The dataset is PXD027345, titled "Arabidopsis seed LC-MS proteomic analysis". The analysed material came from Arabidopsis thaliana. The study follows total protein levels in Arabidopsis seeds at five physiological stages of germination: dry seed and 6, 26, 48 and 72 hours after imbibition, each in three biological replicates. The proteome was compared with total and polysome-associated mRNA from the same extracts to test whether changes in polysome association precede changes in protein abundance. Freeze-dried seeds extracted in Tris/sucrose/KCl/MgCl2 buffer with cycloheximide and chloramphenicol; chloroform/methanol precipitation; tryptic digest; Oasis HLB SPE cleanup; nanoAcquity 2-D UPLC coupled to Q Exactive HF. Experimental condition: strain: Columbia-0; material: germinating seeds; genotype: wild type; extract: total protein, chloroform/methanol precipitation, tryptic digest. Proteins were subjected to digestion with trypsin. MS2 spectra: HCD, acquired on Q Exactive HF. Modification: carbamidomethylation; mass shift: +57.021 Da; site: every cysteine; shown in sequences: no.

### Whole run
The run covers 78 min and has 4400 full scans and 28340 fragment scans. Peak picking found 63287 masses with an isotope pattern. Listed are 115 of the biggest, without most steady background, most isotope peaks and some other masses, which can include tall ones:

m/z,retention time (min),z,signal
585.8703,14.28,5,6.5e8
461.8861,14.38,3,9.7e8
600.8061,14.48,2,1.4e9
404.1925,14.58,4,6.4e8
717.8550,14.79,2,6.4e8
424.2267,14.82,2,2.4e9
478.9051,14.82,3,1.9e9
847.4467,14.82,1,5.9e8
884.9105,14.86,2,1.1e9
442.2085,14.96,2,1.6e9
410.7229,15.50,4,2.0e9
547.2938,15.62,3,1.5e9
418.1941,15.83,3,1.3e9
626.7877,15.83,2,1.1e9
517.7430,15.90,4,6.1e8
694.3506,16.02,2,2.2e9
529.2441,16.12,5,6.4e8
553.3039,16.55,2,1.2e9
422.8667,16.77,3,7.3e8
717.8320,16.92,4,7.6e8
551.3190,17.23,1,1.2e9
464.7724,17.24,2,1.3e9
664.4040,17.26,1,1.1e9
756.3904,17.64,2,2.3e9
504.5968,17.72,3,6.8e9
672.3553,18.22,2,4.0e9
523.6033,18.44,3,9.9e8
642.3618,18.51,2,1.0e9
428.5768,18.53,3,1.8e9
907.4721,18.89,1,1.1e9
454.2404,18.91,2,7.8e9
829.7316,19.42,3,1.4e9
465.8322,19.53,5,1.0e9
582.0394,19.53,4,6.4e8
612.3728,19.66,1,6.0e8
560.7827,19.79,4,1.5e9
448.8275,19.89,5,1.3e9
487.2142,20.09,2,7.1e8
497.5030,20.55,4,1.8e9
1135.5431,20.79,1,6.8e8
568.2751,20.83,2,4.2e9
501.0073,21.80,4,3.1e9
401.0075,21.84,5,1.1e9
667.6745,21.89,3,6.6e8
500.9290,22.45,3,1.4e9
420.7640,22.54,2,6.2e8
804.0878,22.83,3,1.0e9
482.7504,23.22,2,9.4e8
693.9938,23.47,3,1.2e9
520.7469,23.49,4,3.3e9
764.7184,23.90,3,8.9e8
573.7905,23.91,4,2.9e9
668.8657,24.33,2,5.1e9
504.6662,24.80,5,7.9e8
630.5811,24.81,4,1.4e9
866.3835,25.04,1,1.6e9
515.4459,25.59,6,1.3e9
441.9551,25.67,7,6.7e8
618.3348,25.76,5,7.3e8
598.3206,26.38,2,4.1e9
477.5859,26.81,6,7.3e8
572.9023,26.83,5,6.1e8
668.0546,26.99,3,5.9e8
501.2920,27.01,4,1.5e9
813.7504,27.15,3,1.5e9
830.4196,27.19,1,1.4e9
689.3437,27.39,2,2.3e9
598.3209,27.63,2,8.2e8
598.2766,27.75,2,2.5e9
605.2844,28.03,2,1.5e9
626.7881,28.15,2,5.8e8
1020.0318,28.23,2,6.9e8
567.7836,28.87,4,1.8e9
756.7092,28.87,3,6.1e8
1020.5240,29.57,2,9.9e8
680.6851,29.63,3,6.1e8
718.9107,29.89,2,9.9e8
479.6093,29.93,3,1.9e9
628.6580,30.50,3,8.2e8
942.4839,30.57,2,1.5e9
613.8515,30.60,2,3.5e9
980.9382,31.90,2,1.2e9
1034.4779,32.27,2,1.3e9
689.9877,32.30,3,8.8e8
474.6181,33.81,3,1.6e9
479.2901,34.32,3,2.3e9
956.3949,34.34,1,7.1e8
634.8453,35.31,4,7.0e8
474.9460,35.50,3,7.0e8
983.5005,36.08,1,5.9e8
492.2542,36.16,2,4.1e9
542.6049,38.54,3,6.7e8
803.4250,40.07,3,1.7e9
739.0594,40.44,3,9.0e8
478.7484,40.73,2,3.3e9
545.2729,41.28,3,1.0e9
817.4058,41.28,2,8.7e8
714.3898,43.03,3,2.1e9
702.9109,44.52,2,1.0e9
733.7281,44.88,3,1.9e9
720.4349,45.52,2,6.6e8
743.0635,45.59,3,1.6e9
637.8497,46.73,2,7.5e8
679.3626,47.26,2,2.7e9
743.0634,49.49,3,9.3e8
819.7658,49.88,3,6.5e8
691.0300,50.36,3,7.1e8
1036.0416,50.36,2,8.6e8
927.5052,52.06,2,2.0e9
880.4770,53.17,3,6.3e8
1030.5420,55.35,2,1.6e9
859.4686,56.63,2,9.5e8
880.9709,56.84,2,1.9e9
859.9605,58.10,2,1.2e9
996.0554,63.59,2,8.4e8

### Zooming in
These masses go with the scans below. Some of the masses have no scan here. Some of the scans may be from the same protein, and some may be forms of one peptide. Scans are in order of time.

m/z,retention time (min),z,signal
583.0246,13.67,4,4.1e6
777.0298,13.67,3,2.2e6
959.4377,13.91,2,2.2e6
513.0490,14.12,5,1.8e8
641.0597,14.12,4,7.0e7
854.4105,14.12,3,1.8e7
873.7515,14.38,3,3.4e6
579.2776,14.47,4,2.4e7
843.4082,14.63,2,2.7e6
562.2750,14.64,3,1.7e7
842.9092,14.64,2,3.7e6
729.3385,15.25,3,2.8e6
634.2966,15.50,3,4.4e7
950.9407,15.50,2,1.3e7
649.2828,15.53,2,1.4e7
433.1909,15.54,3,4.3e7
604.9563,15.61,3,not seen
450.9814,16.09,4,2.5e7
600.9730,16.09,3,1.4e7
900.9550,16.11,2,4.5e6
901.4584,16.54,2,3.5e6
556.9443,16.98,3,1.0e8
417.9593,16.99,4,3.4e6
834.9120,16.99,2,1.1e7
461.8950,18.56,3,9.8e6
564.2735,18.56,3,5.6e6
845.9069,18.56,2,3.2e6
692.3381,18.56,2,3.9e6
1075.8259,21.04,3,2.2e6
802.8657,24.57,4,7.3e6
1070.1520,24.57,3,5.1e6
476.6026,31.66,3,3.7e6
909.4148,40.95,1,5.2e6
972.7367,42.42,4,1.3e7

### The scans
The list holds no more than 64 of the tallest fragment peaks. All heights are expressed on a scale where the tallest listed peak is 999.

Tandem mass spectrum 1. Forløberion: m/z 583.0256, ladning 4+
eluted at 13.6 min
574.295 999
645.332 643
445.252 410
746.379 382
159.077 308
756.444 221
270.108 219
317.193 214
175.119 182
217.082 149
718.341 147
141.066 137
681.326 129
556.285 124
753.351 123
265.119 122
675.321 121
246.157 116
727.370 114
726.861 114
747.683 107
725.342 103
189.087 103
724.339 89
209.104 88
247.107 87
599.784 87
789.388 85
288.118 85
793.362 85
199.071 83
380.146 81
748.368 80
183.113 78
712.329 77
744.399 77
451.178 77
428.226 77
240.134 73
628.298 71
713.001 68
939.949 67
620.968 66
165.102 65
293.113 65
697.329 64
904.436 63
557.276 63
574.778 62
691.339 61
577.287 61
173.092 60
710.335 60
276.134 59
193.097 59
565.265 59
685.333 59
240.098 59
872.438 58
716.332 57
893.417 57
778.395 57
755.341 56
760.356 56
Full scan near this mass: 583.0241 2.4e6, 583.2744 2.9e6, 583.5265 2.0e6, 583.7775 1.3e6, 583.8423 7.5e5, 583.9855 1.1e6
Fragment matches: y5 (574.30), y6 (645.33), y4 (445.25), y7 (746.38), b2 (159.08), b3-H2O (270.11), y3 (317.19), y1 (175.12), int. SE (217.08), b2-H2O (141.07), y19^3+ (681.33), y5-H2O (556.29), y21^3+ (753.35), int. EY-CO (265.12), y2 (246.16), y14^2+ (725.34), int. SE-CO (189.09), y20^3+ (724.34), y15^2+ (789.39), b3 (288.12), int. SE-H2O (199.07), int. SEY (380.15), b4 (451.18), y4-NH3 (428.23), y18^2+ (939.95), int. EY (293.11), y17^2+ (904.44), int. AT (173.09), y21^4+ (565.27), y17-CH4SO^2+ (872.44), y14-H2O^2+ (716.33), y8 (893.42)
Top hit: ASEYATEKGKEAGNM[Oxidation]TAEQAAR (very strong, 99%)
From: hypothetical protein (AT9943_LOCUS9247, A0A7G2EGW6)

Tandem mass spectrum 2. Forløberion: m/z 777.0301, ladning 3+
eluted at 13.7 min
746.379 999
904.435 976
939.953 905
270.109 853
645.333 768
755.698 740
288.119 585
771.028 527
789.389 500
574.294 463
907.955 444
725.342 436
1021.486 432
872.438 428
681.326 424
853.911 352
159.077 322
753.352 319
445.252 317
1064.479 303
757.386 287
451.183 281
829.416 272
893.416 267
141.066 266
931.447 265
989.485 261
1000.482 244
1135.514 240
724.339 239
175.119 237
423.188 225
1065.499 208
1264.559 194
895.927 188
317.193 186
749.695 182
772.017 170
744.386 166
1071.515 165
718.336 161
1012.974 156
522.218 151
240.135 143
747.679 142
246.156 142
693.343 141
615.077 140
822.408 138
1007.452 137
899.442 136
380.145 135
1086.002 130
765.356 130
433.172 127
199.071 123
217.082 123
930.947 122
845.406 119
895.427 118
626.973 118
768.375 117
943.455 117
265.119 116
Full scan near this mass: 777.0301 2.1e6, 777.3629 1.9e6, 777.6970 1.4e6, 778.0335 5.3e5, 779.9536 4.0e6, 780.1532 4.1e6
Same neutral mass as scan 1, at another charge and at about the same time. The peaks in common include scan 1's y8, y14^2+, y15^2+, y17^2+, y18^2+, y19^3+, y20^3+ and y21^3+.
Fragment matches: y7 (746.38), y17^2+ (904.44), y18^2+ (939.95), b3-H2O (270.11), y6 (645.33), parent-CH4SO^3+ (755.70), b3 (288.12), parent-H2O^3+ (771.03), y15^2+ (789.39), y5 (574.29), y18-CH4SO^2+ (907.96), y14^2+ (725.34), y19^2+ (1021.49), y17-CH4SO^2+ (872.44), y19^3+ (681.33), y16^2+ (853.91), b2 (159.08), y21^3+ (753.35), y4 (445.25), y10 (1064.48), y15-CH4SO^2+ (757.39), b4 (451.18), y8-CH4SO (829.42), y8 (893.42), b2-H2O (141.07), y18-NH3^2+ (931.45), y19-CH4SO^2+ (989.49), y10-CH4SO (1000.48), y11 (1135.51), y20^3+ (724.34), y1 (175.12), a4 (423.19), y12 (1264.56), y17-NH3^2+ (895.93), y3 (317.19), y11-CH4SO (1071.52), y19-NH3^2+ (1012.97), b5 (522.22), y2 (246.16), y14-CH4SO^2+ (693.34), y9 (1007.45), int. SEY (380.15), y20^2+ (1086.00), b4-H2O (433.17), int. SE-H2O (199.07), int. SE (217.08), y18-H2O^2+ (930.95), y17-H2O^2+ (895.43), y9-CH4SO (943.46)
Top hit: ASEYATEKGKEAGNM[Oxidation]TAEQAAR (very strong, 99%)
From: hypothetical protein (AT9943_LOCUS9247, A0A7G2EGW6)

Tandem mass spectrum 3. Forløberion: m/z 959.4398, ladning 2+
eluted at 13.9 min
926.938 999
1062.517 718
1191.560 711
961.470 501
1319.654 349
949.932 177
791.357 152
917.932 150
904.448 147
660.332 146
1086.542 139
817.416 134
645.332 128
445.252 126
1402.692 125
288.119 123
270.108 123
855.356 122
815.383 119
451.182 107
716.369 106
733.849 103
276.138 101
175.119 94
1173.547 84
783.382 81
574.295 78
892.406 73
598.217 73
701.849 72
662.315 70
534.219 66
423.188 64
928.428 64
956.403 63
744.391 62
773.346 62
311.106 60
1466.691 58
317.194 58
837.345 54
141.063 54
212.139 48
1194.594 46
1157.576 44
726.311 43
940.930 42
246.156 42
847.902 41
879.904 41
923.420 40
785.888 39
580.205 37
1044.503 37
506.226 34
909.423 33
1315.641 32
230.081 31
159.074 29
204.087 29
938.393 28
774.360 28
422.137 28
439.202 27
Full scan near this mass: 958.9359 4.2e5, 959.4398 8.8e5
Fragment matches: parent-CH4SO^2+ (926.94), y11 (1062.52), y12 (1191.56), y10 (961.47), y13 (1319.65), parent-H2O^2+ (949.93), b7-CH4SO (791.36), y9 (904.45), y13^2+ (660.33), y8 (817.42), y6 (645.33), y4 (445.25), y14-CH4SO (1402.69), b3 (288.12), b3-H2O (270.11), b7 (855.36), y15^2+ (815.38), b4 (451.18), y7 (716.37), y14^2+ (733.85), int. M[Oxidation]K (276.14), y1 (175.12), y12-H2O (1173.55), y15-CH4SO^2+ (783.38), y5 (574.30), b8-CH4SO (892.41), b5 (598.22), y14-CH4SO^2+ (701.85), b6-CH4SO (662.32), b5-CH4SO (534.22), a4 (423.19), b8 (956.40), int. YM[Oxidation] (311.11), y14 (1466.69), y3 (317.19), b7-H2O (837.35), b2-H2O (141.06), b6 (726.31), y2 (246.16), y16-CH4SO^2+ (847.90), y16^2+ (879.90), y17^2+ (923.42), b5-H2O (580.21), y11-H2O (1044.50), int. M[Oxidation]KET (506.23), b2 (159.07), b8-H2O (938.39), int. YM[Oxidation]K (439.20)
Top hit: ASEYM[Oxidation]KETGSTAAEQAAR picked at isotope +1 (very strong, 99%)
From: hypothetical protein (AT9943_LOCUS9247, A0A7G2EGW6)

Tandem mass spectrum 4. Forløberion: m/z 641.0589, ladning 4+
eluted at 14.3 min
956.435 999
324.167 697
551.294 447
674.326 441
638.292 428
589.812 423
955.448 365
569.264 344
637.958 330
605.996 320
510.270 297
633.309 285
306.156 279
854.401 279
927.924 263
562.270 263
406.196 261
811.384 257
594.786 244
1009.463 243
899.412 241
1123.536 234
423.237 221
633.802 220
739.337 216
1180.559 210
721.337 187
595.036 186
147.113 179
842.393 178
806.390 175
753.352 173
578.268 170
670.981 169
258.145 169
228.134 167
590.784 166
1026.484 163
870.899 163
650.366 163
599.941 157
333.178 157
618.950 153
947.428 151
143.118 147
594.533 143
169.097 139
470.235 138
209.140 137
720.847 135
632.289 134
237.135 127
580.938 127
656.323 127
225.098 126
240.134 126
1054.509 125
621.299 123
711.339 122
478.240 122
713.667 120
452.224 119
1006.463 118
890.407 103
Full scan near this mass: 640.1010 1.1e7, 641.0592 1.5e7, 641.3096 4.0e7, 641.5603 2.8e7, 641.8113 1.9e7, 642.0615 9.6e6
Fragment matches: y20^2+ (956.44), b3 (324.17), b6 (551.29), y6 (674.33), y20^3+ isotope (638.29), y20^3+ (637.96), b3-H2O (306.16), y19^2+ (927.92), y7^2+ (406.20), y7 (811.38), y25^4+ isotope (594.79), y18^2+ (899.41), b4 (423.24), y25^4+ 2nd isotope (595.04), y1 (147.11), y16^2+ (842.39), y21^3+ (670.98), y2-H2O (258.15), int. VGA (228.13), y17^2+ (870.90), b7 (650.37), y18^3+ (599.94), y3 (333.18), y19^3+ (618.95), y20-H2O^2+ (947.43), y25^4+ (594.53), b2-H2O (169.10), y4 (470.24), int. HV-CO (209.14), y13^2+ (720.85), int. HV (237.14), y17^3+ (580.94), y12^2+ (656.32), int. SH (225.10), y10 (1054.51), y23^3+ (713.67), y4-H2O (452.22), y18-H2O^2+ (890.41)
Top hit: VSHVGAVGGGGGGEEKESGVHGFHGEK (very strong, 99%)
From: hypothetical protein (AT9943_LOCUS9247, A0A7G2EGW6)

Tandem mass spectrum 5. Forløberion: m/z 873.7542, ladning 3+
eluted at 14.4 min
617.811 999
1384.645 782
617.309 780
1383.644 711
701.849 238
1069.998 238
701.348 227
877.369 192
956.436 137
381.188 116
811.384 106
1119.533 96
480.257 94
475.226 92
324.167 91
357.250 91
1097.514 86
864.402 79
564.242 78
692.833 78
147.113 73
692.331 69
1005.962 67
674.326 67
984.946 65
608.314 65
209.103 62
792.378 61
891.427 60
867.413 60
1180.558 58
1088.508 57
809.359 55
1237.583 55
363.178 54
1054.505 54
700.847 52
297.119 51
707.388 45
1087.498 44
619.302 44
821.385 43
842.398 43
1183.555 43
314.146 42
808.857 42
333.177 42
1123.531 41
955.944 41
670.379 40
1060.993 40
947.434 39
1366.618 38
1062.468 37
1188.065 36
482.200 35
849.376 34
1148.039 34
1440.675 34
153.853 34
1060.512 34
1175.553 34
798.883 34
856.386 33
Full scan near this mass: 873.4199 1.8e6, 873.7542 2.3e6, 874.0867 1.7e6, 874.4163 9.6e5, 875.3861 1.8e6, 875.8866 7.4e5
Fragment matches: no ion series assigned
Top hit: no confident match

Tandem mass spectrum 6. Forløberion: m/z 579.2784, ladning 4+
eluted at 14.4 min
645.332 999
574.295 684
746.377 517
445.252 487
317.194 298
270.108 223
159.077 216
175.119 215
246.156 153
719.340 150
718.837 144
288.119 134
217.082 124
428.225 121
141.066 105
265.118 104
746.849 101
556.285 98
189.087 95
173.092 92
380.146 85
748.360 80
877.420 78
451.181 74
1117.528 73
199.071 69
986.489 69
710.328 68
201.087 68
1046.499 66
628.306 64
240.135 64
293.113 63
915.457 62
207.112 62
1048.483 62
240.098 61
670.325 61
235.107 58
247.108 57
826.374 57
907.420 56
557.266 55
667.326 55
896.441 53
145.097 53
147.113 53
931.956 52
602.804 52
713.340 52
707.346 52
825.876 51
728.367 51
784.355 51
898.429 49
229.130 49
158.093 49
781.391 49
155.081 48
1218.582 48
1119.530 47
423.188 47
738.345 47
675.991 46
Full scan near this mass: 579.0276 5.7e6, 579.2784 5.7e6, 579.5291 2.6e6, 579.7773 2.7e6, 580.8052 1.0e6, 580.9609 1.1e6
Fragment matches: y6 (645.33), y5 (574.30), y7 (746.38), y4 (445.25), y3 (317.19), b3-H2O (270.11), b2 (159.08), y1 (175.12), y2 (246.16), b14^2+ isotope (719.34), b14^2+ (718.84), b3 (288.12), int. SE (217.08), y4-NH3 (428.23), b2-H2O (141.07), int. EY-CO (265.12), y5-H2O (556.29), int. SE-CO (189.09), int. AT (173.09), int. SEY (380.15), y8 (877.42), b4 (451.18), int. SE-H2O (199.07), b14-NH3^2+ (710.33), int. EA (201.09), y6-NH3 (628.31), int. EY (293.11), int. YA-CO (207.11), y10 (1048.48), int. YA (235.11), b16-NH3^2+ (826.37), y5-NH3 (557.27), y17^2+ (896.44), int. AT-CO (145.10), y18^2+ (931.96), b16-H2O^2+ (825.88), y7-H2O (728.37), b15^2+ (784.36), y2-NH3 (229.13), y1-NH3 (158.09), y15^2+ (781.39), int. AT-H2O (155.08), y11 (1119.53), a4 (423.19), y19^3+ (675.99)
Top hit: ASEYATEKGKEAGNMTAEQAAR picked at isotope +1 (very strong, 99%)
From: hypothetical protein (AT9943_LOCUS9247, A0A7G2EGW6)

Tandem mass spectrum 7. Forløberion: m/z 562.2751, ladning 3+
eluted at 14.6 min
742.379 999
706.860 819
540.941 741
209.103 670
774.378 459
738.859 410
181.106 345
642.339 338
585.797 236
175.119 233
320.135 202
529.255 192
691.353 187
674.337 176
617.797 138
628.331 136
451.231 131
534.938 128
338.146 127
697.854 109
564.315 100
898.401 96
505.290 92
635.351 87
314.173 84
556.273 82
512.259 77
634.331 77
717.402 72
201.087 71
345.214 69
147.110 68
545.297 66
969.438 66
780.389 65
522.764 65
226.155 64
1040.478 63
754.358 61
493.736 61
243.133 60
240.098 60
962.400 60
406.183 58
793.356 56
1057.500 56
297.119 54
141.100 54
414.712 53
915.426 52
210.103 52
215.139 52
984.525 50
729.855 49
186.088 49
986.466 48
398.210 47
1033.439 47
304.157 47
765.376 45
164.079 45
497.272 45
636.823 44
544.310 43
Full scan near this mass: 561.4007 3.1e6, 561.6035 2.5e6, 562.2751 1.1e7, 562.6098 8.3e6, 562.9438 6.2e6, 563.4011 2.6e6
Fragment matches: y14-CH4SO^2+ (742.38), y13-CH4SO^2+ (706.86), parent-CH4SO^3+ (540.94), b2 (209.10), y14^2+ (774.38), y13^2+ (738.86), a2 (181.11), y12-CH4SO^2+ (642.34), y11-CH4SO^2+ (585.80), y1 (175.12), b3-H2O (320.14), y12^2+ (674.34), y11^2+ (617.80), b4 (451.23), b3 (338.15), b5 (564.32), b6 (635.35), int. AEL (314.17), parent-H2O^3+ (556.27), y8-NH3 (962.40), y10-CH4SO (1057.50), y8-CH4SO (915.43), y13-H2O^2+ (729.86), int. AGG (186.09), y9-CH4SO (986.47), y9-NH3 (1033.44), y14-H2O^2+ (765.38)
Top hit: HAELLAAGGEEM[Oxidation]RER (very strong, 99%)
From: hypothetical protein (AT9943_LOCUS9247, A0A7G2EGW6)

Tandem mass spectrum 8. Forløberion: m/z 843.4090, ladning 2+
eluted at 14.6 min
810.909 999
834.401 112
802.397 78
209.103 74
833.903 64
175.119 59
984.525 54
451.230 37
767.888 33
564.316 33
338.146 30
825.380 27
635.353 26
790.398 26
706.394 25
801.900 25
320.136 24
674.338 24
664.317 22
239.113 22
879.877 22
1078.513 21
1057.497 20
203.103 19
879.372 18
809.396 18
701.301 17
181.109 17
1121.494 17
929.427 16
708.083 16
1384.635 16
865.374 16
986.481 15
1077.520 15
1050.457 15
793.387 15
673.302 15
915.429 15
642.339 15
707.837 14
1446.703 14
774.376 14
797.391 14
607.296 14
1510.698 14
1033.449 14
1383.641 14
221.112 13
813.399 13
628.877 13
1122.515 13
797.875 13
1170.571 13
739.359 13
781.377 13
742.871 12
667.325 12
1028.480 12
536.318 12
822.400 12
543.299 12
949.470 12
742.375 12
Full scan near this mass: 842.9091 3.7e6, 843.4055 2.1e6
Fragment matches: parent-CH4SO^2+ (810.91), parent-NH3^2+ (834.40), b2 (209.10), parent-H2O^2+ (833.90), y1 (175.12), b4 (451.23), b5 (564.32), b3 (338.15), b6 (635.35), b7 (706.39), b3-H2O (320.14), y12^2+ (674.34), b11 (1078.51), y10-CH4SO (1057.50), a2 (181.11), y10 (1121.49), y6 (865.37), y9 (1050.46), y8-CH4SO (915.43), y12-CH4SO^2+ (642.34), b14-CH4SO (1446.70), y14^2+ (774.38), y4 (607.30), b14 (1510.70), y9-NH3 (1033.45), y14-CH4SO^2+ isotope (742.87), a5 (536.32), y4-CH4SO (543.30), b10 (949.47), y14-CH4SO^2+ (742.38)
Top hit: HAELLAAGGEEM[Oxidation]RER picked at isotope +1 (very strong, 99%)
From: hypothetical protein (AT9943_LOCUS9247, A0A7G2EGW6)

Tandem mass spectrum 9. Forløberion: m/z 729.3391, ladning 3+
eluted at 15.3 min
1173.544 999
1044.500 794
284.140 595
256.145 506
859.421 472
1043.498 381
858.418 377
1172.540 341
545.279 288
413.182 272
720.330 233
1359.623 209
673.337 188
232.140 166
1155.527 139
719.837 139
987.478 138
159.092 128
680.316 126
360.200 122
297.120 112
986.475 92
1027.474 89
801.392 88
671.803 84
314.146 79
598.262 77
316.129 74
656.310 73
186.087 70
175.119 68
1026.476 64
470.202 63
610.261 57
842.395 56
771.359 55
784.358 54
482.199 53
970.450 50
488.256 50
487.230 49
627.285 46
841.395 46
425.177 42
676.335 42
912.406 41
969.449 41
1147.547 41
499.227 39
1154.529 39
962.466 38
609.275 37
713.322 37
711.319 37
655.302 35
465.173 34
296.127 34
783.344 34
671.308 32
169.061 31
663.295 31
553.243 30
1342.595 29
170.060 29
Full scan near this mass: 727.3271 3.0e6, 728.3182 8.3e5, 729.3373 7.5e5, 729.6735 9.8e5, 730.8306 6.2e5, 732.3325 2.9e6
Fragment matches: no ion series assigned
Top hit: unknown

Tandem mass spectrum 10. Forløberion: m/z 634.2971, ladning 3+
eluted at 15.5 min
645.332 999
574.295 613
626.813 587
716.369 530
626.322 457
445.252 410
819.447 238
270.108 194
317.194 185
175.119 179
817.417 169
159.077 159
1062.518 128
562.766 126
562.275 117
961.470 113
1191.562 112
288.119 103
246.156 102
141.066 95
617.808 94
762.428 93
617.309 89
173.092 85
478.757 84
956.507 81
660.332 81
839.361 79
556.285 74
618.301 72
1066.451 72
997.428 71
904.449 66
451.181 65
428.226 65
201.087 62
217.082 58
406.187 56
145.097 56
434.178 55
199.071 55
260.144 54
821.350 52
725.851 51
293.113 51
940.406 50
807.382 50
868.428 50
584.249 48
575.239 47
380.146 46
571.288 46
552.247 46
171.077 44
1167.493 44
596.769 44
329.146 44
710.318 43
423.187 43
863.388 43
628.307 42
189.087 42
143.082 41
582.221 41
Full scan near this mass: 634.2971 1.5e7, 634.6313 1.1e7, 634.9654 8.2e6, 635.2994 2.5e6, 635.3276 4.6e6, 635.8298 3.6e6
Fragment matches: y6 (645.33), y5 (574.30), y7 (716.37), y4 (445.25), b3-H2O (270.11), y3 (317.19), y1 (175.12), y8 (817.42), b2 (159.08), y11 (1062.52), y10 (961.47), y12 (1191.56), b3 (288.12), y2 (246.16), b2-H2O (141.07), int. TA (173.09), y13^2+ (660.33), b7 (839.36), y5-H2O (556.29), b10-H2O (1066.45), b9 (997.43), y9 (904.45), b4 (451.18), y4-NH3 (428.23), int. AE (201.09), int. SE (217.08), int. TA-CO (145.10), int. SE-H2O (199.07), int. MK (260.14), b7-H2O (821.35), y14^2+ (725.85), int. EY (293.11), b8 (940.41), y15^2+ (807.38), b11-H2O^2+ (584.25), int. SEY (380.15), int. EYMK (552.25), int. ST-H2O (171.08), b11-H2O (1167.49), int. AEQ (329.15), b6 (710.32), a4 (423.19), y16-NH3^2+ (863.39), y6-NH3 (628.31), int. ST (189.09), int. AA (143.08), b5 (582.22)
Top hit: ASEYMKETGSTAAEQAAR (very strong, 99%)
From: hypothetical protein (AT9943_LOCUS9247, A0A7G2EGW6)

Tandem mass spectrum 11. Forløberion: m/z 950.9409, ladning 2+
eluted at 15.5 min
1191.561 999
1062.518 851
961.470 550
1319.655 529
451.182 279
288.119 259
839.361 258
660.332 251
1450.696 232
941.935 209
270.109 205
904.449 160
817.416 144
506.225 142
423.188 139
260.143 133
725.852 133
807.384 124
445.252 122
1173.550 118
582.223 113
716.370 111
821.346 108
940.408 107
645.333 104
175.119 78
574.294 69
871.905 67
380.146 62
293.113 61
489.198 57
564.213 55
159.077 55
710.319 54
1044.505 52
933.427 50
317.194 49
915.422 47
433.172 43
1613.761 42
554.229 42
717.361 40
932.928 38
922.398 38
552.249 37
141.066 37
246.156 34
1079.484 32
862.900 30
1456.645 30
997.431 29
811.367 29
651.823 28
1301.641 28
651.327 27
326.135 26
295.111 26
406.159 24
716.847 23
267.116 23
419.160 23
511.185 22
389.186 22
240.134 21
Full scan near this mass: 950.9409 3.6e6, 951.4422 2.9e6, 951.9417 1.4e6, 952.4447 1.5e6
The same neutral mass as scan 10, in a different charge state and at about the same time. The peaks in common include scan 10's y8, y9, y10, y11, y12, y13^2+, y14^2+ and y15^2+.
Fragment matches: y12 (1191.56), y11 (1062.52), y10 (961.47), y13 (1319.66), b4 (451.18), b3 (288.12), b7 (839.36), y13^2+ (660.33), y14 (1450.70), parent-H2O^2+ (941.94), b3-H2O (270.11), y9 (904.45), y8 (817.42), a4 (423.19), int. MK (260.14), y14^2+ (725.85), y15^2+ (807.38), y4 (445.25), y12-H2O (1173.55), b5 (582.22), y7 (716.37), b7-H2O (821.35), b8 (940.41), y6 (645.33), y1 (175.12), y5 (574.29), y16^2+ (871.91), int. SEY (380.15), int. EY (293.11), b5-H2O (564.21), b2 (159.08), b6 (710.32), y11-H2O (1044.51), y3 (317.19), y17^2+ (915.42), b4-H2O (433.17), y15 (1613.76), a5 (554.23), b8-H2O (922.40), int. EYMK (552.25), b2-H2O (141.07), y2 (246.16), y16-H2O^2+ (862.90), b9 (997.43), a7 (811.37), y13-NH3^2+ (651.82), y13-H2O (1301.64), y13-H2O^2+ (651.33), int. YM (295.11), y14-H2O^2+ (716.85), int. YM-CO (267.12), int. SEYM (511.19), int. MKE (389.19)
Top hit: ASEYMKETGSTAAEQAAR (very strong, 99%)
From: hypothetical protein (AT9943_LOCUS9247, A0A7G2EGW6)

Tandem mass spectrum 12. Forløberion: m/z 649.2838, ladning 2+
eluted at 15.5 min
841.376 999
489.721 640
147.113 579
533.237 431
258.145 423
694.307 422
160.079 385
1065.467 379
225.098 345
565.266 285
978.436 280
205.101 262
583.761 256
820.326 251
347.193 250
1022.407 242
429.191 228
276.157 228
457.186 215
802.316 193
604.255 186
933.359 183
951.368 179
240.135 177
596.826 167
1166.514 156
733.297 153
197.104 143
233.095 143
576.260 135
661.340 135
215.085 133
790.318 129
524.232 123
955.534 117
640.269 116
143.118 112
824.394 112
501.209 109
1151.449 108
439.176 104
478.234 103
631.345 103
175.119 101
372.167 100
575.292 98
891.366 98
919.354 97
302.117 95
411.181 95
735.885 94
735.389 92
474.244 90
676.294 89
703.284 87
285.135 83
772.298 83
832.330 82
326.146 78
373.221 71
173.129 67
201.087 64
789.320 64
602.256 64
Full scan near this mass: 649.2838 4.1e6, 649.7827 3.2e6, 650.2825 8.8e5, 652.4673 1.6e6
Fragment matches: y7 (841.38), y8^2+ (489.72), y1 (147.11), y9^2+ (533.24), y2-H2O (258.15), y6 (694.31), y9 (1065.47), int. SH (225.10), y5 (565.27), y8 (978.44), a2 (205.10), y10^2+ (583.76), b7 (820.33), y3 (347.19), b9 (1022.41), a4 (429.19), y2 (276.16), b4 (457.19), b7-H2O (802.32), b5 (604.26), b8-H2O (933.36), b8 (951.37), y10 (1166.51), b6 (733.30), int. SH-CO (197.10), b2 (233.10), a5 (576.26), b2-H2O (215.09), y9-H2O^2+ (524.23), parent-H2O^2+ (640.27), int. SHFE (501.21), b10 (1151.45), b4-H2O (439.18), y4 (478.23), int. SHF (372.17), b3-H2O (302.12), y6-H2O (676.29), int. HF (285.14), int. TSH (326.15), int. AE (201.09)
Top hit: MTSHFESMAEK (very strong, 99%)
From: hypothetical protein (AT9943_LOCUS9247, A0A7G2EGW6)

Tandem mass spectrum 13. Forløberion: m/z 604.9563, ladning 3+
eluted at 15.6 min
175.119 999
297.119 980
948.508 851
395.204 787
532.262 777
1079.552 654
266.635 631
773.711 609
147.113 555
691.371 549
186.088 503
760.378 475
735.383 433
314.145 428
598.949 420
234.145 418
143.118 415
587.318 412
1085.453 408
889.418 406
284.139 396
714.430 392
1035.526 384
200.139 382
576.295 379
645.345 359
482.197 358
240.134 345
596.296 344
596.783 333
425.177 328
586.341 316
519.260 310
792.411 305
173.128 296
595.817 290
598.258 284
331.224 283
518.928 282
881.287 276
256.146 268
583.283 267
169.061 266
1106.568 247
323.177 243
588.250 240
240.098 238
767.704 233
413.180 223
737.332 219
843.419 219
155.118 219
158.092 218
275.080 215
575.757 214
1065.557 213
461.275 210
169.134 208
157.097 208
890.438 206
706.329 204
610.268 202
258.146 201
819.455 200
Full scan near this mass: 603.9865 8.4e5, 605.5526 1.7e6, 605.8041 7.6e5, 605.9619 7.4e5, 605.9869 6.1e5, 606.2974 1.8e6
Fragment matches: y1 (175.12), y3 (395.20), y4 (532.26), y4^2+ (266.64), y6 (760.38), parent-H2O^3+ (598.95), y7 (889.42), y5 (645.35), y13^3+ isotope (519.26), y13^3+ (518.93), y5^2+ (323.18), y1-NH3 (158.09), b10-H2O^2+ (575.76)
Top hit: EEHEKASLEDIHGYR (strong, 90%)
From: hypothetical protein (AT9943_LOCUS9247, A0A7G2EGW6)

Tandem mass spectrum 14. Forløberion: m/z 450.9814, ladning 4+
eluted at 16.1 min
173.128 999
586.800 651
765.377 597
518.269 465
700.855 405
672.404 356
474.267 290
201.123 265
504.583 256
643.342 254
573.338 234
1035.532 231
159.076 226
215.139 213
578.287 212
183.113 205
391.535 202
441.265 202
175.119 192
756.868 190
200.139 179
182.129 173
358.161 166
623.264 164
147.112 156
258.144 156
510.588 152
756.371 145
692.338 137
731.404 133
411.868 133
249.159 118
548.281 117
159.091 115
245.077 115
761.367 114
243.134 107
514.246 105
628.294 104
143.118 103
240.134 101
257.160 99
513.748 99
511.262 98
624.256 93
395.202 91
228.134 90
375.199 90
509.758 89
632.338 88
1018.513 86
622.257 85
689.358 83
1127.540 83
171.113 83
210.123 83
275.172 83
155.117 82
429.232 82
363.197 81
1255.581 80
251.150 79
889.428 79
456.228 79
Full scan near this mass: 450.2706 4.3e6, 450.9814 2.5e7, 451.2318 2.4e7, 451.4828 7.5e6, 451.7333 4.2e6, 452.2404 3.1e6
Fragment matches: int. SL-CO (173.13), y10^2+ (586.80), y13^2+ (765.38), y9^2+ (518.27), y12^2+ (700.86), y4 (474.27), int. SL (201.12), y11^2+ (643.34), y9 (1035.53), b2 (159.08), int. LE-CO (215.14), y10-NH3^2+ (578.29), int. SL-H2O (183.11), y10^3+ (391.54), y13-NH3^2+ (756.87), int. LED (358.16), y1 (147.11), y2-NH3 (258.14), y13^3+ (510.59), y13-H2O^2+ (756.37), y12-NH3^2+ (692.34), y14^3+ (548.28), int. ED (245.08), int. LE (243.13), y2-H2O (257.16), y9-NH3^2+ (509.76), y9-NH3 (1018.51), y2 (275.17), y11^3+ (429.23), int. IH (251.15)
Top hit: ASLEDIHGYRANAQQK (very strong, 99%)
From: hypothetical protein (AT9943_LOCUS9247, A0A7G2EGW6)

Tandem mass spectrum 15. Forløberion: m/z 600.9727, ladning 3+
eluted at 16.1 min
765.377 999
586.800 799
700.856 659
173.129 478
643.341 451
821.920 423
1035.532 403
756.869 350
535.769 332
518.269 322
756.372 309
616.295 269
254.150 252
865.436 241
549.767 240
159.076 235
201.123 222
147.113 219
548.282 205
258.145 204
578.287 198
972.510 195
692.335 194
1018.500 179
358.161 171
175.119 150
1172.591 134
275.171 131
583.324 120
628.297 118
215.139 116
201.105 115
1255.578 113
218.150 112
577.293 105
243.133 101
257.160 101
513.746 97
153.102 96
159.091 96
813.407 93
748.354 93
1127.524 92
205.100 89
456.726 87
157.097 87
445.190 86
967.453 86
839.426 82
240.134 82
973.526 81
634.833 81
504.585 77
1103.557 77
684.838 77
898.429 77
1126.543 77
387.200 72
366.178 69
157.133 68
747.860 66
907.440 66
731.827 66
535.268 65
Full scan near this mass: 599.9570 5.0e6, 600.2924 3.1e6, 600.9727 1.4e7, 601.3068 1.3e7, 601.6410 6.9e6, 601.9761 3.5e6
The same neutral mass as scan 14, at another charge and at about the same time. Shared peaks include scan 14's y2, y9, y9^2+, y10^2+, y11^2+, y12^2+, y13^2+ and y14^3+.
Fragment matches: y13^2+ (765.38), y10^2+ (586.80), y12^2+ (700.86), int. SL-CO (173.13), y11^2+ (643.34), y14^2+ (821.92), y9 (1035.53), y13-NH3^2+ (756.87), y9^2+ (518.27), y13-H2O^2+ (756.37), b3-H2O (254.15), y15^2+ (865.44), b2 (159.08), int. SL (201.12), y1 (147.11), y14^3+ (548.28), y2-NH3 (258.15), y10-NH3^2+ (578.29), y12-NH3^2+ (692.34), y9-NH3 (1018.50), int. LED (358.16), y10 (1172.59), y2 (275.17), int. LE-CO (215.14), y15^3+ (577.29), int. LE (243.13), y2-H2O (257.16), y14-NH3^2+ (813.41), int. SLED (445.19), y11-NH3^2+ (634.83), int. DIH (366.18)
Top hit: ASLEDIHGYRANAQQK (very strong, 99%)
From: hypothetical protein (AT9943_LOCUS9247, A0A7G2EGW6)

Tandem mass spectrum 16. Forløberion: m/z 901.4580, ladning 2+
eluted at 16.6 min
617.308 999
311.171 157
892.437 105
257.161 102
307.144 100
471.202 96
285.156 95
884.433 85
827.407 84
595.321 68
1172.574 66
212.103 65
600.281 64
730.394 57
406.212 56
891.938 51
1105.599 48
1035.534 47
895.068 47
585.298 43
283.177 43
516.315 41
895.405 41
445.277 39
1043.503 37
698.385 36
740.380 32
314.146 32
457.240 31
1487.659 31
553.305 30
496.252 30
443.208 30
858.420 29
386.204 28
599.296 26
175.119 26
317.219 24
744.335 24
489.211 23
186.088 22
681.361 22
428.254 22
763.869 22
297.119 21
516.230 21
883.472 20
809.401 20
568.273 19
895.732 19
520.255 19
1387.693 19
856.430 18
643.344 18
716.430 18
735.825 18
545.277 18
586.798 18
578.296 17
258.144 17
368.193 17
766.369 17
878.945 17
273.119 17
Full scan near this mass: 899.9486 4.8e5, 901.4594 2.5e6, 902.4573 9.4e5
Fragment matches: parent-NH3^2+ (892.44), y2-H2O (257.16), y10 (1172.57), parent-H2O^2+ (891.94), y9 (1035.53), y4-NH3 (457.24), y3-NH3 (386.20), b14^2+ (763.87), b5 (516.23), y15-H2O^2+ (856.43), y11^2+ (643.34), y10^2+ (586.80), y10-NH3^2+ (578.30), y2-NH3 (258.14), b7 (766.37)
Top hit: ASLEDIHGYRANAQQK picked at isotope +1 (moderate, 80%); alternatively something unlisted (very weak, 20%)
From: hypothetical protein (AT9943_LOCUS9247, A0A7G2EGW6), if the peptide is right

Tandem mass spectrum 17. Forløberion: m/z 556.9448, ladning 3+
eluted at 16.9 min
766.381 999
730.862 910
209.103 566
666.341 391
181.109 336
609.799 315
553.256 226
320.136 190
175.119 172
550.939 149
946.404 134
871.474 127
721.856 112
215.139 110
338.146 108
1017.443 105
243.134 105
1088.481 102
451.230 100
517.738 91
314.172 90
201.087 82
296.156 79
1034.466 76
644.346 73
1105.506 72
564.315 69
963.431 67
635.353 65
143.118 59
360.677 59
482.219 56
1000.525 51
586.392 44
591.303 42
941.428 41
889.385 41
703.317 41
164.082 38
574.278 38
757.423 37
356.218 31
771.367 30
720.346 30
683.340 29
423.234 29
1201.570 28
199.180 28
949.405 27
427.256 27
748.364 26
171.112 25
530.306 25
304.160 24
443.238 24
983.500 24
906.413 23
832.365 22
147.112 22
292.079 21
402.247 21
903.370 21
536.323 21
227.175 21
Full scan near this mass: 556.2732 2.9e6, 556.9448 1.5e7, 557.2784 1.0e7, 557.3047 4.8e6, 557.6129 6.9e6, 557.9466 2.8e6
Relative to scan 7, the neutral mass is about 15.99 Da lighter. Shared peaks include that scan's b2, b3, b4, b5, b6 and y1. Moved by the same mass, divided by the ion's charge: scan 7's y11^2+ to 609.80, y12^2+ to 666.34, y13^2+ to 730.86, y14^2+ to 766.38.
Fragment matches: y14^2+ (766.38), y13^2+ (730.86), b2 (209.10), y12^2+ (666.34), a2 (181.11), y11^2+ (609.80), y10^2+ (553.26), b3-H2O (320.14), y1 (175.12), parent-H2O^3+ (550.94), y8-NH3 (946.40), y13-H2O^2+ (721.86), b3 (338.15), y9-NH3 (1017.44), y10-NH3 (1088.48), b4 (451.23), y9^2+ (517.74), int. AEL (314.17), int. AE (201.09), y4^2+ (296.16), y9 (1034.47), y10 (1105.51), b5 (564.32), y8 (963.43), b6 (635.35), y5^2+ (360.68), y8^2+ (482.22), y4 (591.30), y7-NH3 (889.39), y5-NH3 (703.32), y4-NH3 (574.28), int. ELL (356.22), y5 (720.35), b13^2+ (683.34), a4 (423.23), y11-NH3 (1201.57), int. LL-CO (199.18), int. AELL (427.26), y2 (304.16), y3-NH3 (443.24), y7 (906.41), y6-NH3 (832.37), a5 (536.32), int. LL (227.18)
Top hit: HAELLAAGGEEMRER (very strong, 99%)
From: hypothetical protein (AT9943_LOCUS9247, A0A7G2EGW6)
Looks chimeric with: IENLNQNIR, 2+, precursor 557.31. Ions: b2 (243.13), y3 (402.25), y4 (530.31), y5 (644.35), y7 (871.47)

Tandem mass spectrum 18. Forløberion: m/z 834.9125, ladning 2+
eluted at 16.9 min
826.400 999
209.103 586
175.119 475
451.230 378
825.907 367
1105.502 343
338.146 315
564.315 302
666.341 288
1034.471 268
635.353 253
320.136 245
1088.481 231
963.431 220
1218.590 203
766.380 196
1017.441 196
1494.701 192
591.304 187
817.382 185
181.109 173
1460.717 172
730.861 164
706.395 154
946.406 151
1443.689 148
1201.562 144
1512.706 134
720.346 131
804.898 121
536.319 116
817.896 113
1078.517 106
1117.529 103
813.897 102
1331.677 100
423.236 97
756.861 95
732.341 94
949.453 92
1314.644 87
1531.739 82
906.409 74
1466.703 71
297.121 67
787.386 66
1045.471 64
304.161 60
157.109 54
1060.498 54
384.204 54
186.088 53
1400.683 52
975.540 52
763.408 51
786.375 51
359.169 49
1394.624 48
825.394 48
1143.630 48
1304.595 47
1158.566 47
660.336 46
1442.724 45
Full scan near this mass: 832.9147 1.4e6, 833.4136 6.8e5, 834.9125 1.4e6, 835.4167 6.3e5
Same neutral mass as scan 17, at another charge and at about the same time. Shared peaks include that scan's y5, y7, y8, y9, y10, y12^2+, y13^2+ and y14^2+.
Fragment matches: parent-NH3^2+ (826.40), b2 (209.10), y1 (175.12), b4 (451.23), parent-H2O^2+ (825.91), y10 (1105.50), b3 (338.15), b5 (564.32), y12^2+ (666.34), y9 (1034.47), b6 (635.35), b3-H2O (320.14), y10-NH3 (1088.48), y8 (963.43), y11 (1218.59), y14^2+ (766.38), y9-NH3 (1017.44), b14 (1494.70), y4 (591.30), a2 (181.11), y13 (1460.72), y13^2+ (730.86), b7 (706.40), y8-NH3 (946.41), y13-NH3 (1443.69), y11-NH3 (1201.56), y5 (720.35), a5 (536.32), b11 (1078.52), y12 (1331.68), a4 (423.24), y12-NH3 (1314.64), y7 (906.41), a14 (1466.70), y2 (304.16), y1-H2O (157.11), b11-H2O (1060.50), int. AGG (186.09), b8 (763.41)
Top hit: HAELLAAGGEEMRER (very strong, 99%)
From: hypothetical protein (AT9943_LOCUS9247, A0A7G2EGW6)

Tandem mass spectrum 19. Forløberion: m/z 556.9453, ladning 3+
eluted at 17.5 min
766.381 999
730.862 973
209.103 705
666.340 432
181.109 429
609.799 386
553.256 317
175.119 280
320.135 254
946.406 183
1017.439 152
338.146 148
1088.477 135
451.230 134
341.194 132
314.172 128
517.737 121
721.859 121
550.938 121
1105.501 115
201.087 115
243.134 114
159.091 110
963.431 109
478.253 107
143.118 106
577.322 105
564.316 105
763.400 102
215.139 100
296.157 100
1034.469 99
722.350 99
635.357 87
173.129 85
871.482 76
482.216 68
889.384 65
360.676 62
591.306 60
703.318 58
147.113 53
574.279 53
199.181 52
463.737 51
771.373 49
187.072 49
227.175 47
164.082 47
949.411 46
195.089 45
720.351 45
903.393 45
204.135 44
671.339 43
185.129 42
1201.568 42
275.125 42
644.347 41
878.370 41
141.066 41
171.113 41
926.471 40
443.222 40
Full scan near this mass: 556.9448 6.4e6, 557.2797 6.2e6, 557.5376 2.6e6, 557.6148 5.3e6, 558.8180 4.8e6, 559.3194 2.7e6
The same precursor as scan 17. The peaks in common include scan 17's y9, y9^2+, y10, y10^2+, y11^2+, y12^2+, y13^2+ and y14^2+.
Fragment matches: y14^2+ (766.38), y13^2+ (730.86), b2 (209.10), y12^2+ (666.34), a2 (181.11), y11^2+ (609.80), y10^2+ (553.26), y1 (175.12), b3-H2O (320.14), y8-NH3 (946.41), y9-NH3 (1017.44), b3 (338.15), y10-NH3 (1088.48), b4 (451.23), int. AEL (314.17), y9^2+ (517.74), y13-H2O^2+ (721.86), parent-H2O^3+ (550.94), y10 (1105.50), int. AE (201.09), int. EL (243.13), y8 (963.43), b5 (564.32), int. EL-CO (215.14), y4^2+ (296.16), y9 (1034.47), y13-NH3^2+ (722.35), b6 (635.36), y8^2+ (482.22), y7-NH3 (889.38), y5^2+ (360.68), y4 (591.31), y5-NH3 (703.32), y4-NH3 (574.28), int. LL-CO (199.18), int. GE (187.07), int. LL (227.18), y5 (720.35), int. LA (185.13), y11-NH3 (1201.57)
Top hit: HAELLAAGGEEMRER (very strong, 99%)
From: hypothetical protein (AT9943_LOCUS9247, A0A7G2EGW6)

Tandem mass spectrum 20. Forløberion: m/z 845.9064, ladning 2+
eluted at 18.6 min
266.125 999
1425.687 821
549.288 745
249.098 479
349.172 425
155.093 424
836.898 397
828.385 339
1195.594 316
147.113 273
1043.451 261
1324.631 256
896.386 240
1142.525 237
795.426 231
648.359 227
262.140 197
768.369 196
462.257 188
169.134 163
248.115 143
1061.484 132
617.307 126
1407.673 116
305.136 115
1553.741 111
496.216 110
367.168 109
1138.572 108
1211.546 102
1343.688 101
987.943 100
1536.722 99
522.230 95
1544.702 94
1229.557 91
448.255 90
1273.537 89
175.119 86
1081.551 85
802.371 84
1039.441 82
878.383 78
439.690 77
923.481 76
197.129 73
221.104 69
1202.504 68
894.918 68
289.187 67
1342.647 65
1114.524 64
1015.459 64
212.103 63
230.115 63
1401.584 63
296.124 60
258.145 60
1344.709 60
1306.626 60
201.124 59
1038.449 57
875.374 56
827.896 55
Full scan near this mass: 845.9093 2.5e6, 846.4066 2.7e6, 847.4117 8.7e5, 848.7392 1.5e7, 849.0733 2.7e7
Fragment matches: b2 (266.13), y14 (1425.69), y5 (549.29), b2-NH3 (249.10), y3 (349.17), parent-H2O^2+ (836.90), y12 (1195.59), y1 (147.11), b10 (1043.45), y13 (1324.63), b9 (896.39), b11 (1142.53), y7 (795.43), y6 (648.36), y2 (262.14), y15-H2O^2+ (768.37), y4 (462.26), b2-H2O (248.12), y14-H2O (1407.67), y15 (1553.74), b4 (496.22), b3 (367.17), y11 (1138.57), b12-H2O (1211.55), y15-NH3 (1536.72), b10^2+ (522.23), b15 (1544.70), b12 (1229.56), y10 (1081.55), b9-H2O (878.38), b9-H2O^2+ (439.69), y8 (923.48), b13 (1342.65), a11 (1114.52), a10 (1015.46), int. QT-H2O (212.10), int. QT (230.12), y13-H2O (1306.63), int. SL (201.12)
Top hit: HQTEGGGTQFVSLSDK (very strong, 99%)
From: hypothetical protein (AT9943_LOCUS9247, A0A7G2EGW6)

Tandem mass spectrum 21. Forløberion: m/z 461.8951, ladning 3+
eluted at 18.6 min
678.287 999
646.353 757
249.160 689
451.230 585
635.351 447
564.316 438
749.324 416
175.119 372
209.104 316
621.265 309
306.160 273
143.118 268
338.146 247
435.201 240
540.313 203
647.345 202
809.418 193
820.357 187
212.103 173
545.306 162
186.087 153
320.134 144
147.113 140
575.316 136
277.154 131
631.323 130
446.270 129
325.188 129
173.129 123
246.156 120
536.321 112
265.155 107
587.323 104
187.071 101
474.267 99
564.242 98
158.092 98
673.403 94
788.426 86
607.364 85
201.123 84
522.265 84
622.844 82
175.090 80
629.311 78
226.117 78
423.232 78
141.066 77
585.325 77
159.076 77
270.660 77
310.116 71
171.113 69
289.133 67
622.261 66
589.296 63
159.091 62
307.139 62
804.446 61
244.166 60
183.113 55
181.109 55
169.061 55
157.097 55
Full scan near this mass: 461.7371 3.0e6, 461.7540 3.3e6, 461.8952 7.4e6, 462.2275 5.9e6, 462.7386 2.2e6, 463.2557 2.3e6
Compared with scan 18, this peptide measures about 285.15 Da lighter. The peaks in common include that scan's b2, b3, b4, b5, b6 and y1. Moved by the same mass: scan 18's y4 to 306.16 (y2 here), y5 to 435.20 (y3 here), y7 to 621.27 (y5 here), y8 to 678.29 (y6 here), y9 to 749.32 (y7 here).
Fragment matches: y6 (678.29), b4 (451.23), b6 (635.35), b5 (564.32), y7 (749.32), y1 (175.12), b2 (209.10), y5 (621.27), y2 (306.16), b3 (338.15), y3 (435.20), y8 (820.36), int. AGG (186.09), b3-H2O (320.13), a5 (536.32), int. GE (187.07), y4 (564.24), y1-NH3 (158.09), b4^2+ (226.12), a4 (423.23), int. GE-CO (159.08), y2-NH3 (289.13), a2 (181.11), int. GE-H2O (169.06)
Top hit: HAELLAAGGEEMR (very strong, 99%)
From: hypothetical protein (AT9943_LOCUS9247, A0A7G2EGW6)
Looks chimeric with: VGEYKDYTVDKAVEAR, 4+, precursor 461.49. Ions: b2 (157.10), y2 (246.16), y4 (474.27), y5 (545.31), y6 (673.40), y7 (788.43)

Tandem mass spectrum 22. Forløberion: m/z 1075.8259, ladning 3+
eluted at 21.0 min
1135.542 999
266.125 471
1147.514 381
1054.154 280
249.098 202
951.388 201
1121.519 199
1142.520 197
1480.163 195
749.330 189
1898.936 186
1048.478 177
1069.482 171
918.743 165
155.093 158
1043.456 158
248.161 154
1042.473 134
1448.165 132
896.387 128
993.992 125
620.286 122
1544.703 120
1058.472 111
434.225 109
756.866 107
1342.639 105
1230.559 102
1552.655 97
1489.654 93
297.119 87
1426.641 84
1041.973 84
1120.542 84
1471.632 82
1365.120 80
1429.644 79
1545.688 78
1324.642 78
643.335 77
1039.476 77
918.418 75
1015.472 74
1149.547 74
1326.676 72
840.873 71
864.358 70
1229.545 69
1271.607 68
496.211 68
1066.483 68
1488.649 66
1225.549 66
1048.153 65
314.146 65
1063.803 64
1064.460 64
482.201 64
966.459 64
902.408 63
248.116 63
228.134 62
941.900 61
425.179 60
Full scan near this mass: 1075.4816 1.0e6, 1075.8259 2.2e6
Fragment matches: b2 (266.13), y11 (1147.51), parent-CH4SO^3+ (1054.15), b2-NH3 (249.10), y9 (951.39), b11 (1142.52), y29^2+ (1480.16), y7 (749.33), parent-H2O^3+ (1069.48), b10 (1043.46), y2 (248.16), y20^2+ isotope (1042.47), y29-CH4SO^2+ (1448.17), b9 (896.39), y6 (620.29), b15 (1544.70), y4 (434.23), b13 (1342.64), b12 isotope (1230.56), y15 (1552.66), y15-CH4SO isotope (1489.65), b6-NH3^2+ (297.12), y20^2+ (1041.97), y29-NH3^2+ (1471.63), y27^2+ (1365.12), b13-H2O (1324.64), b20^2+ (1039.48), y16^2+ (840.87), y8 (864.36), b12 (1229.55), b4 (496.21), y15-CH4SO (1488.65), b2-H2O (248.12), y18^2+ (941.90)
Top hit: HQTEGGGTQFVSLSDKGSNM[Oxidation]PVSDEGEGETK picked at isotope +1 (very strong, 99%)
From: hypothetical protein (AT9943_LOCUS9247, A0A7G2EGW6)

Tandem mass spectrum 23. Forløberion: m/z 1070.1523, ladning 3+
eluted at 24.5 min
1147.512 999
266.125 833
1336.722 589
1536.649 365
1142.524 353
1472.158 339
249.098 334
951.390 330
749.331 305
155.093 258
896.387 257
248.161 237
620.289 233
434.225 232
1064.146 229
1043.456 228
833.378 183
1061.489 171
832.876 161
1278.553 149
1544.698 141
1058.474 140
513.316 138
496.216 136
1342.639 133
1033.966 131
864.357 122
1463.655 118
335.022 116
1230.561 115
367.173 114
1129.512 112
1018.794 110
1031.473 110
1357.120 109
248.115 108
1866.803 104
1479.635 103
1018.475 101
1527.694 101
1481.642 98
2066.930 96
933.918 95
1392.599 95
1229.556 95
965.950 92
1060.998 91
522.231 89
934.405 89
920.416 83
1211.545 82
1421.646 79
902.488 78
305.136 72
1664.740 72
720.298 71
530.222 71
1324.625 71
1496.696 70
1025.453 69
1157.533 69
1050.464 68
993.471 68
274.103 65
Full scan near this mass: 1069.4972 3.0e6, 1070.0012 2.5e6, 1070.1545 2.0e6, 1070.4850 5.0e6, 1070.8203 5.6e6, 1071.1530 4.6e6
Relative to scan 20, this peptide measures about 1517.64 Da heavier. Recurring here: that scan's b4, b9, b10, b10^2+, b11, b12, b13 and b15. Shifted by that mass: that scan's y1 to 1664.74 (y16 here), y3 to 1866.80 (y18 here), y5 to 2066.93 (y20 here).
Fragment matches: y11 (1147.51), b2 (266.13), y15 (1536.65), b11 (1142.52), y29^2+ (1472.16), b2-NH3 (249.10), y9 (951.39), y7 (749.33), b9 (896.39), y2 (248.16), y6 (620.29), y4 (434.23), parent-H2O^3+ (1064.15), b10 (1043.46), y16^2+ isotope (833.38), y16^2+ (832.88), y12 (1278.55), b15 (1544.70), b4 (496.22), b13 (1342.64), y20^2+ (1033.97), y8 (864.36), y29-NH3^2+ (1463.66), b24^2+ (1230.56), b3 (367.17), b20^2+ (1031.47), y27^2+ (1357.12), b2-H2O (248.12), y18 (1866.80), y14 (1479.64), y20 (2066.93), y13 (1392.60), b12 (1229.56), b19^2+ (965.95), b10^2+ (522.23), b12-H2O (1211.55), y28^2+ (1421.65), y16 (1664.74), b13-H2O (1324.63), b10-H2O (1025.45), y10 (1050.46)
Top hit: HQTEGGGTQFVSLSDKGSNMPVSDEGEGETK (very strong, 99%)
From: hypothetical protein (AT9943_LOCUS9247, A0A7G2EGW6)

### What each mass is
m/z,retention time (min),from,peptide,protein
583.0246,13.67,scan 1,ASEYATEKGKEAGNM[Oxidation]TAEQAAR,hypothetical protein (A0A7G2EGW6)
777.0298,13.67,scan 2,ASEYATEKGKEAGNM[Oxidation]TAEQAAR,hypothetical protein (A0A7G2EGW6)
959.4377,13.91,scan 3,ASEYM[Oxidation]KETGSTAAEQAAR picked at isotope +1,hypothetical protein (A0A7G2EGW6)
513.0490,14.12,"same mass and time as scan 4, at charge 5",VSHVGAVGGGGGGEEKESGVHGFHGEK,hypothetical protein (A0A7G2EGW6)
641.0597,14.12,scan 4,VSHVGAVGGGGGGEEKESGVHGFHGEK,hypothetical protein (A0A7G2EGW6)
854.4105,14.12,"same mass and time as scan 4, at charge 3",VSHVGAVGGGGGGEEKESGVHGFHGEK,hypothetical protein (A0A7G2EGW6)
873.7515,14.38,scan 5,unlabelled,-
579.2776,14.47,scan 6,ASEYATEKGKEAGNMTAEQAAR picked at isotope +1,hypothetical protein (A0A7G2EGW6)
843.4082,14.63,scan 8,HAELLAAGGEEM[Oxidation]RER picked at isotope +1,hypothetical protein (A0A7G2EGW6)
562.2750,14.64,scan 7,HAELLAAGGEEM[Oxidation]RER,hypothetical protein (A0A7G2EGW6)
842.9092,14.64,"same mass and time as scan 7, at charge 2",HAELLAAGGEEM[Oxidation]RER,hypothetical protein (A0A7G2EGW6)
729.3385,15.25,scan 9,unlabelled,-
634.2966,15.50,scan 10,ASEYMKETGSTAAEQAAR,hypothetical protein (A0A7G2EGW6)
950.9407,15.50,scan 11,ASEYMKETGSTAAEQAAR,hypothetical protein (A0A7G2EGW6)
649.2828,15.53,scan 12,MTSHFESMAEK,hypothetical protein (A0A7G2EGW6)
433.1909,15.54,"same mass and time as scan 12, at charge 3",MTSHFESMAEK,hypothetical protein (A0A7G2EGW6)
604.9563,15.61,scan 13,EEHEKASLEDIHGYR,hypothetical protein (A0A7G2EGW6)
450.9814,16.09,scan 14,ASLEDIHGYRANAQQK,hypothetical protein (A0A7G2EGW6)
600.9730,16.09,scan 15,ASLEDIHGYRANAQQK,hypothetical protein (A0A7G2EGW6)
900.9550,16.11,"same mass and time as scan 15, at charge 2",ASLEDIHGYRANAQQK,hypothetical protein (A0A7G2EGW6)
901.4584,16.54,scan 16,ASLEDIHGYRANAQQK picked at isotope +1 (uncertain),"hypothetical protein (A0A7G2EGW6), if the peptide is right"
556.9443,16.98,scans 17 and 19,HAELLAAGGEEMRER,hypothetical protein (A0A7G2EGW6)
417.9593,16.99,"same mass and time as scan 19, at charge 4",HAELLAAGGEEMRER,hypothetical protein (A0A7G2EGW6)
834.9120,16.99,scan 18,HAELLAAGGEEMRER,hypothetical protein (A0A7G2EGW6)
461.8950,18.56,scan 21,HAELLAAGGEEMR,hypothetical protein (A0A7G2EGW6)
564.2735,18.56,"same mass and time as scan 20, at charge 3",HQTEGGGTQFVSLSDK,hypothetical protein (A0A7G2EGW6)
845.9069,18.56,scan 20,HQTEGGGTQFVSLSDK,hypothetical protein (A0A7G2EGW6)
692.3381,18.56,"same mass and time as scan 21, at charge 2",HAELLAAGGEEMR,hypothetical protein (A0A7G2EGW6)
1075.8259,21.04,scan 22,HQTEGGGTQFVSLSDKGSNM[Oxidation]PVSDEGEGETK picked at isotope +1,hypothetical protein (A0A7G2EGW6)
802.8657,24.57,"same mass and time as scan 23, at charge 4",HQTEGGGTQFVSLSDKGSNMPVSDEGEGETK,hypothetical protein (A0A7G2EGW6)
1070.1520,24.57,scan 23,HQTEGGGTQFVSLSDKGSNMPVSDEGEGETK,hypothetical protein (A0A7G2EGW6)
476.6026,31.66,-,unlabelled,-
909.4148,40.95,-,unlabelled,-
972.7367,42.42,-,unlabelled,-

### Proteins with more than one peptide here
- Scans 1, 2, 3, 4, 6, 7, 8, 10, 11, 12, 13, 14, 15, 17, 18, 19, 20, 21, 22 and 23: 10 peptides of hypothetical protein (AT9943_LOCUS9247, A0A7G2EGW6). These scans cover residues 349-359, 368-398, 427-447, 492-518, 521-535, 582-603 and 626-643 of its 957 residues. Scan 16 may belong here too.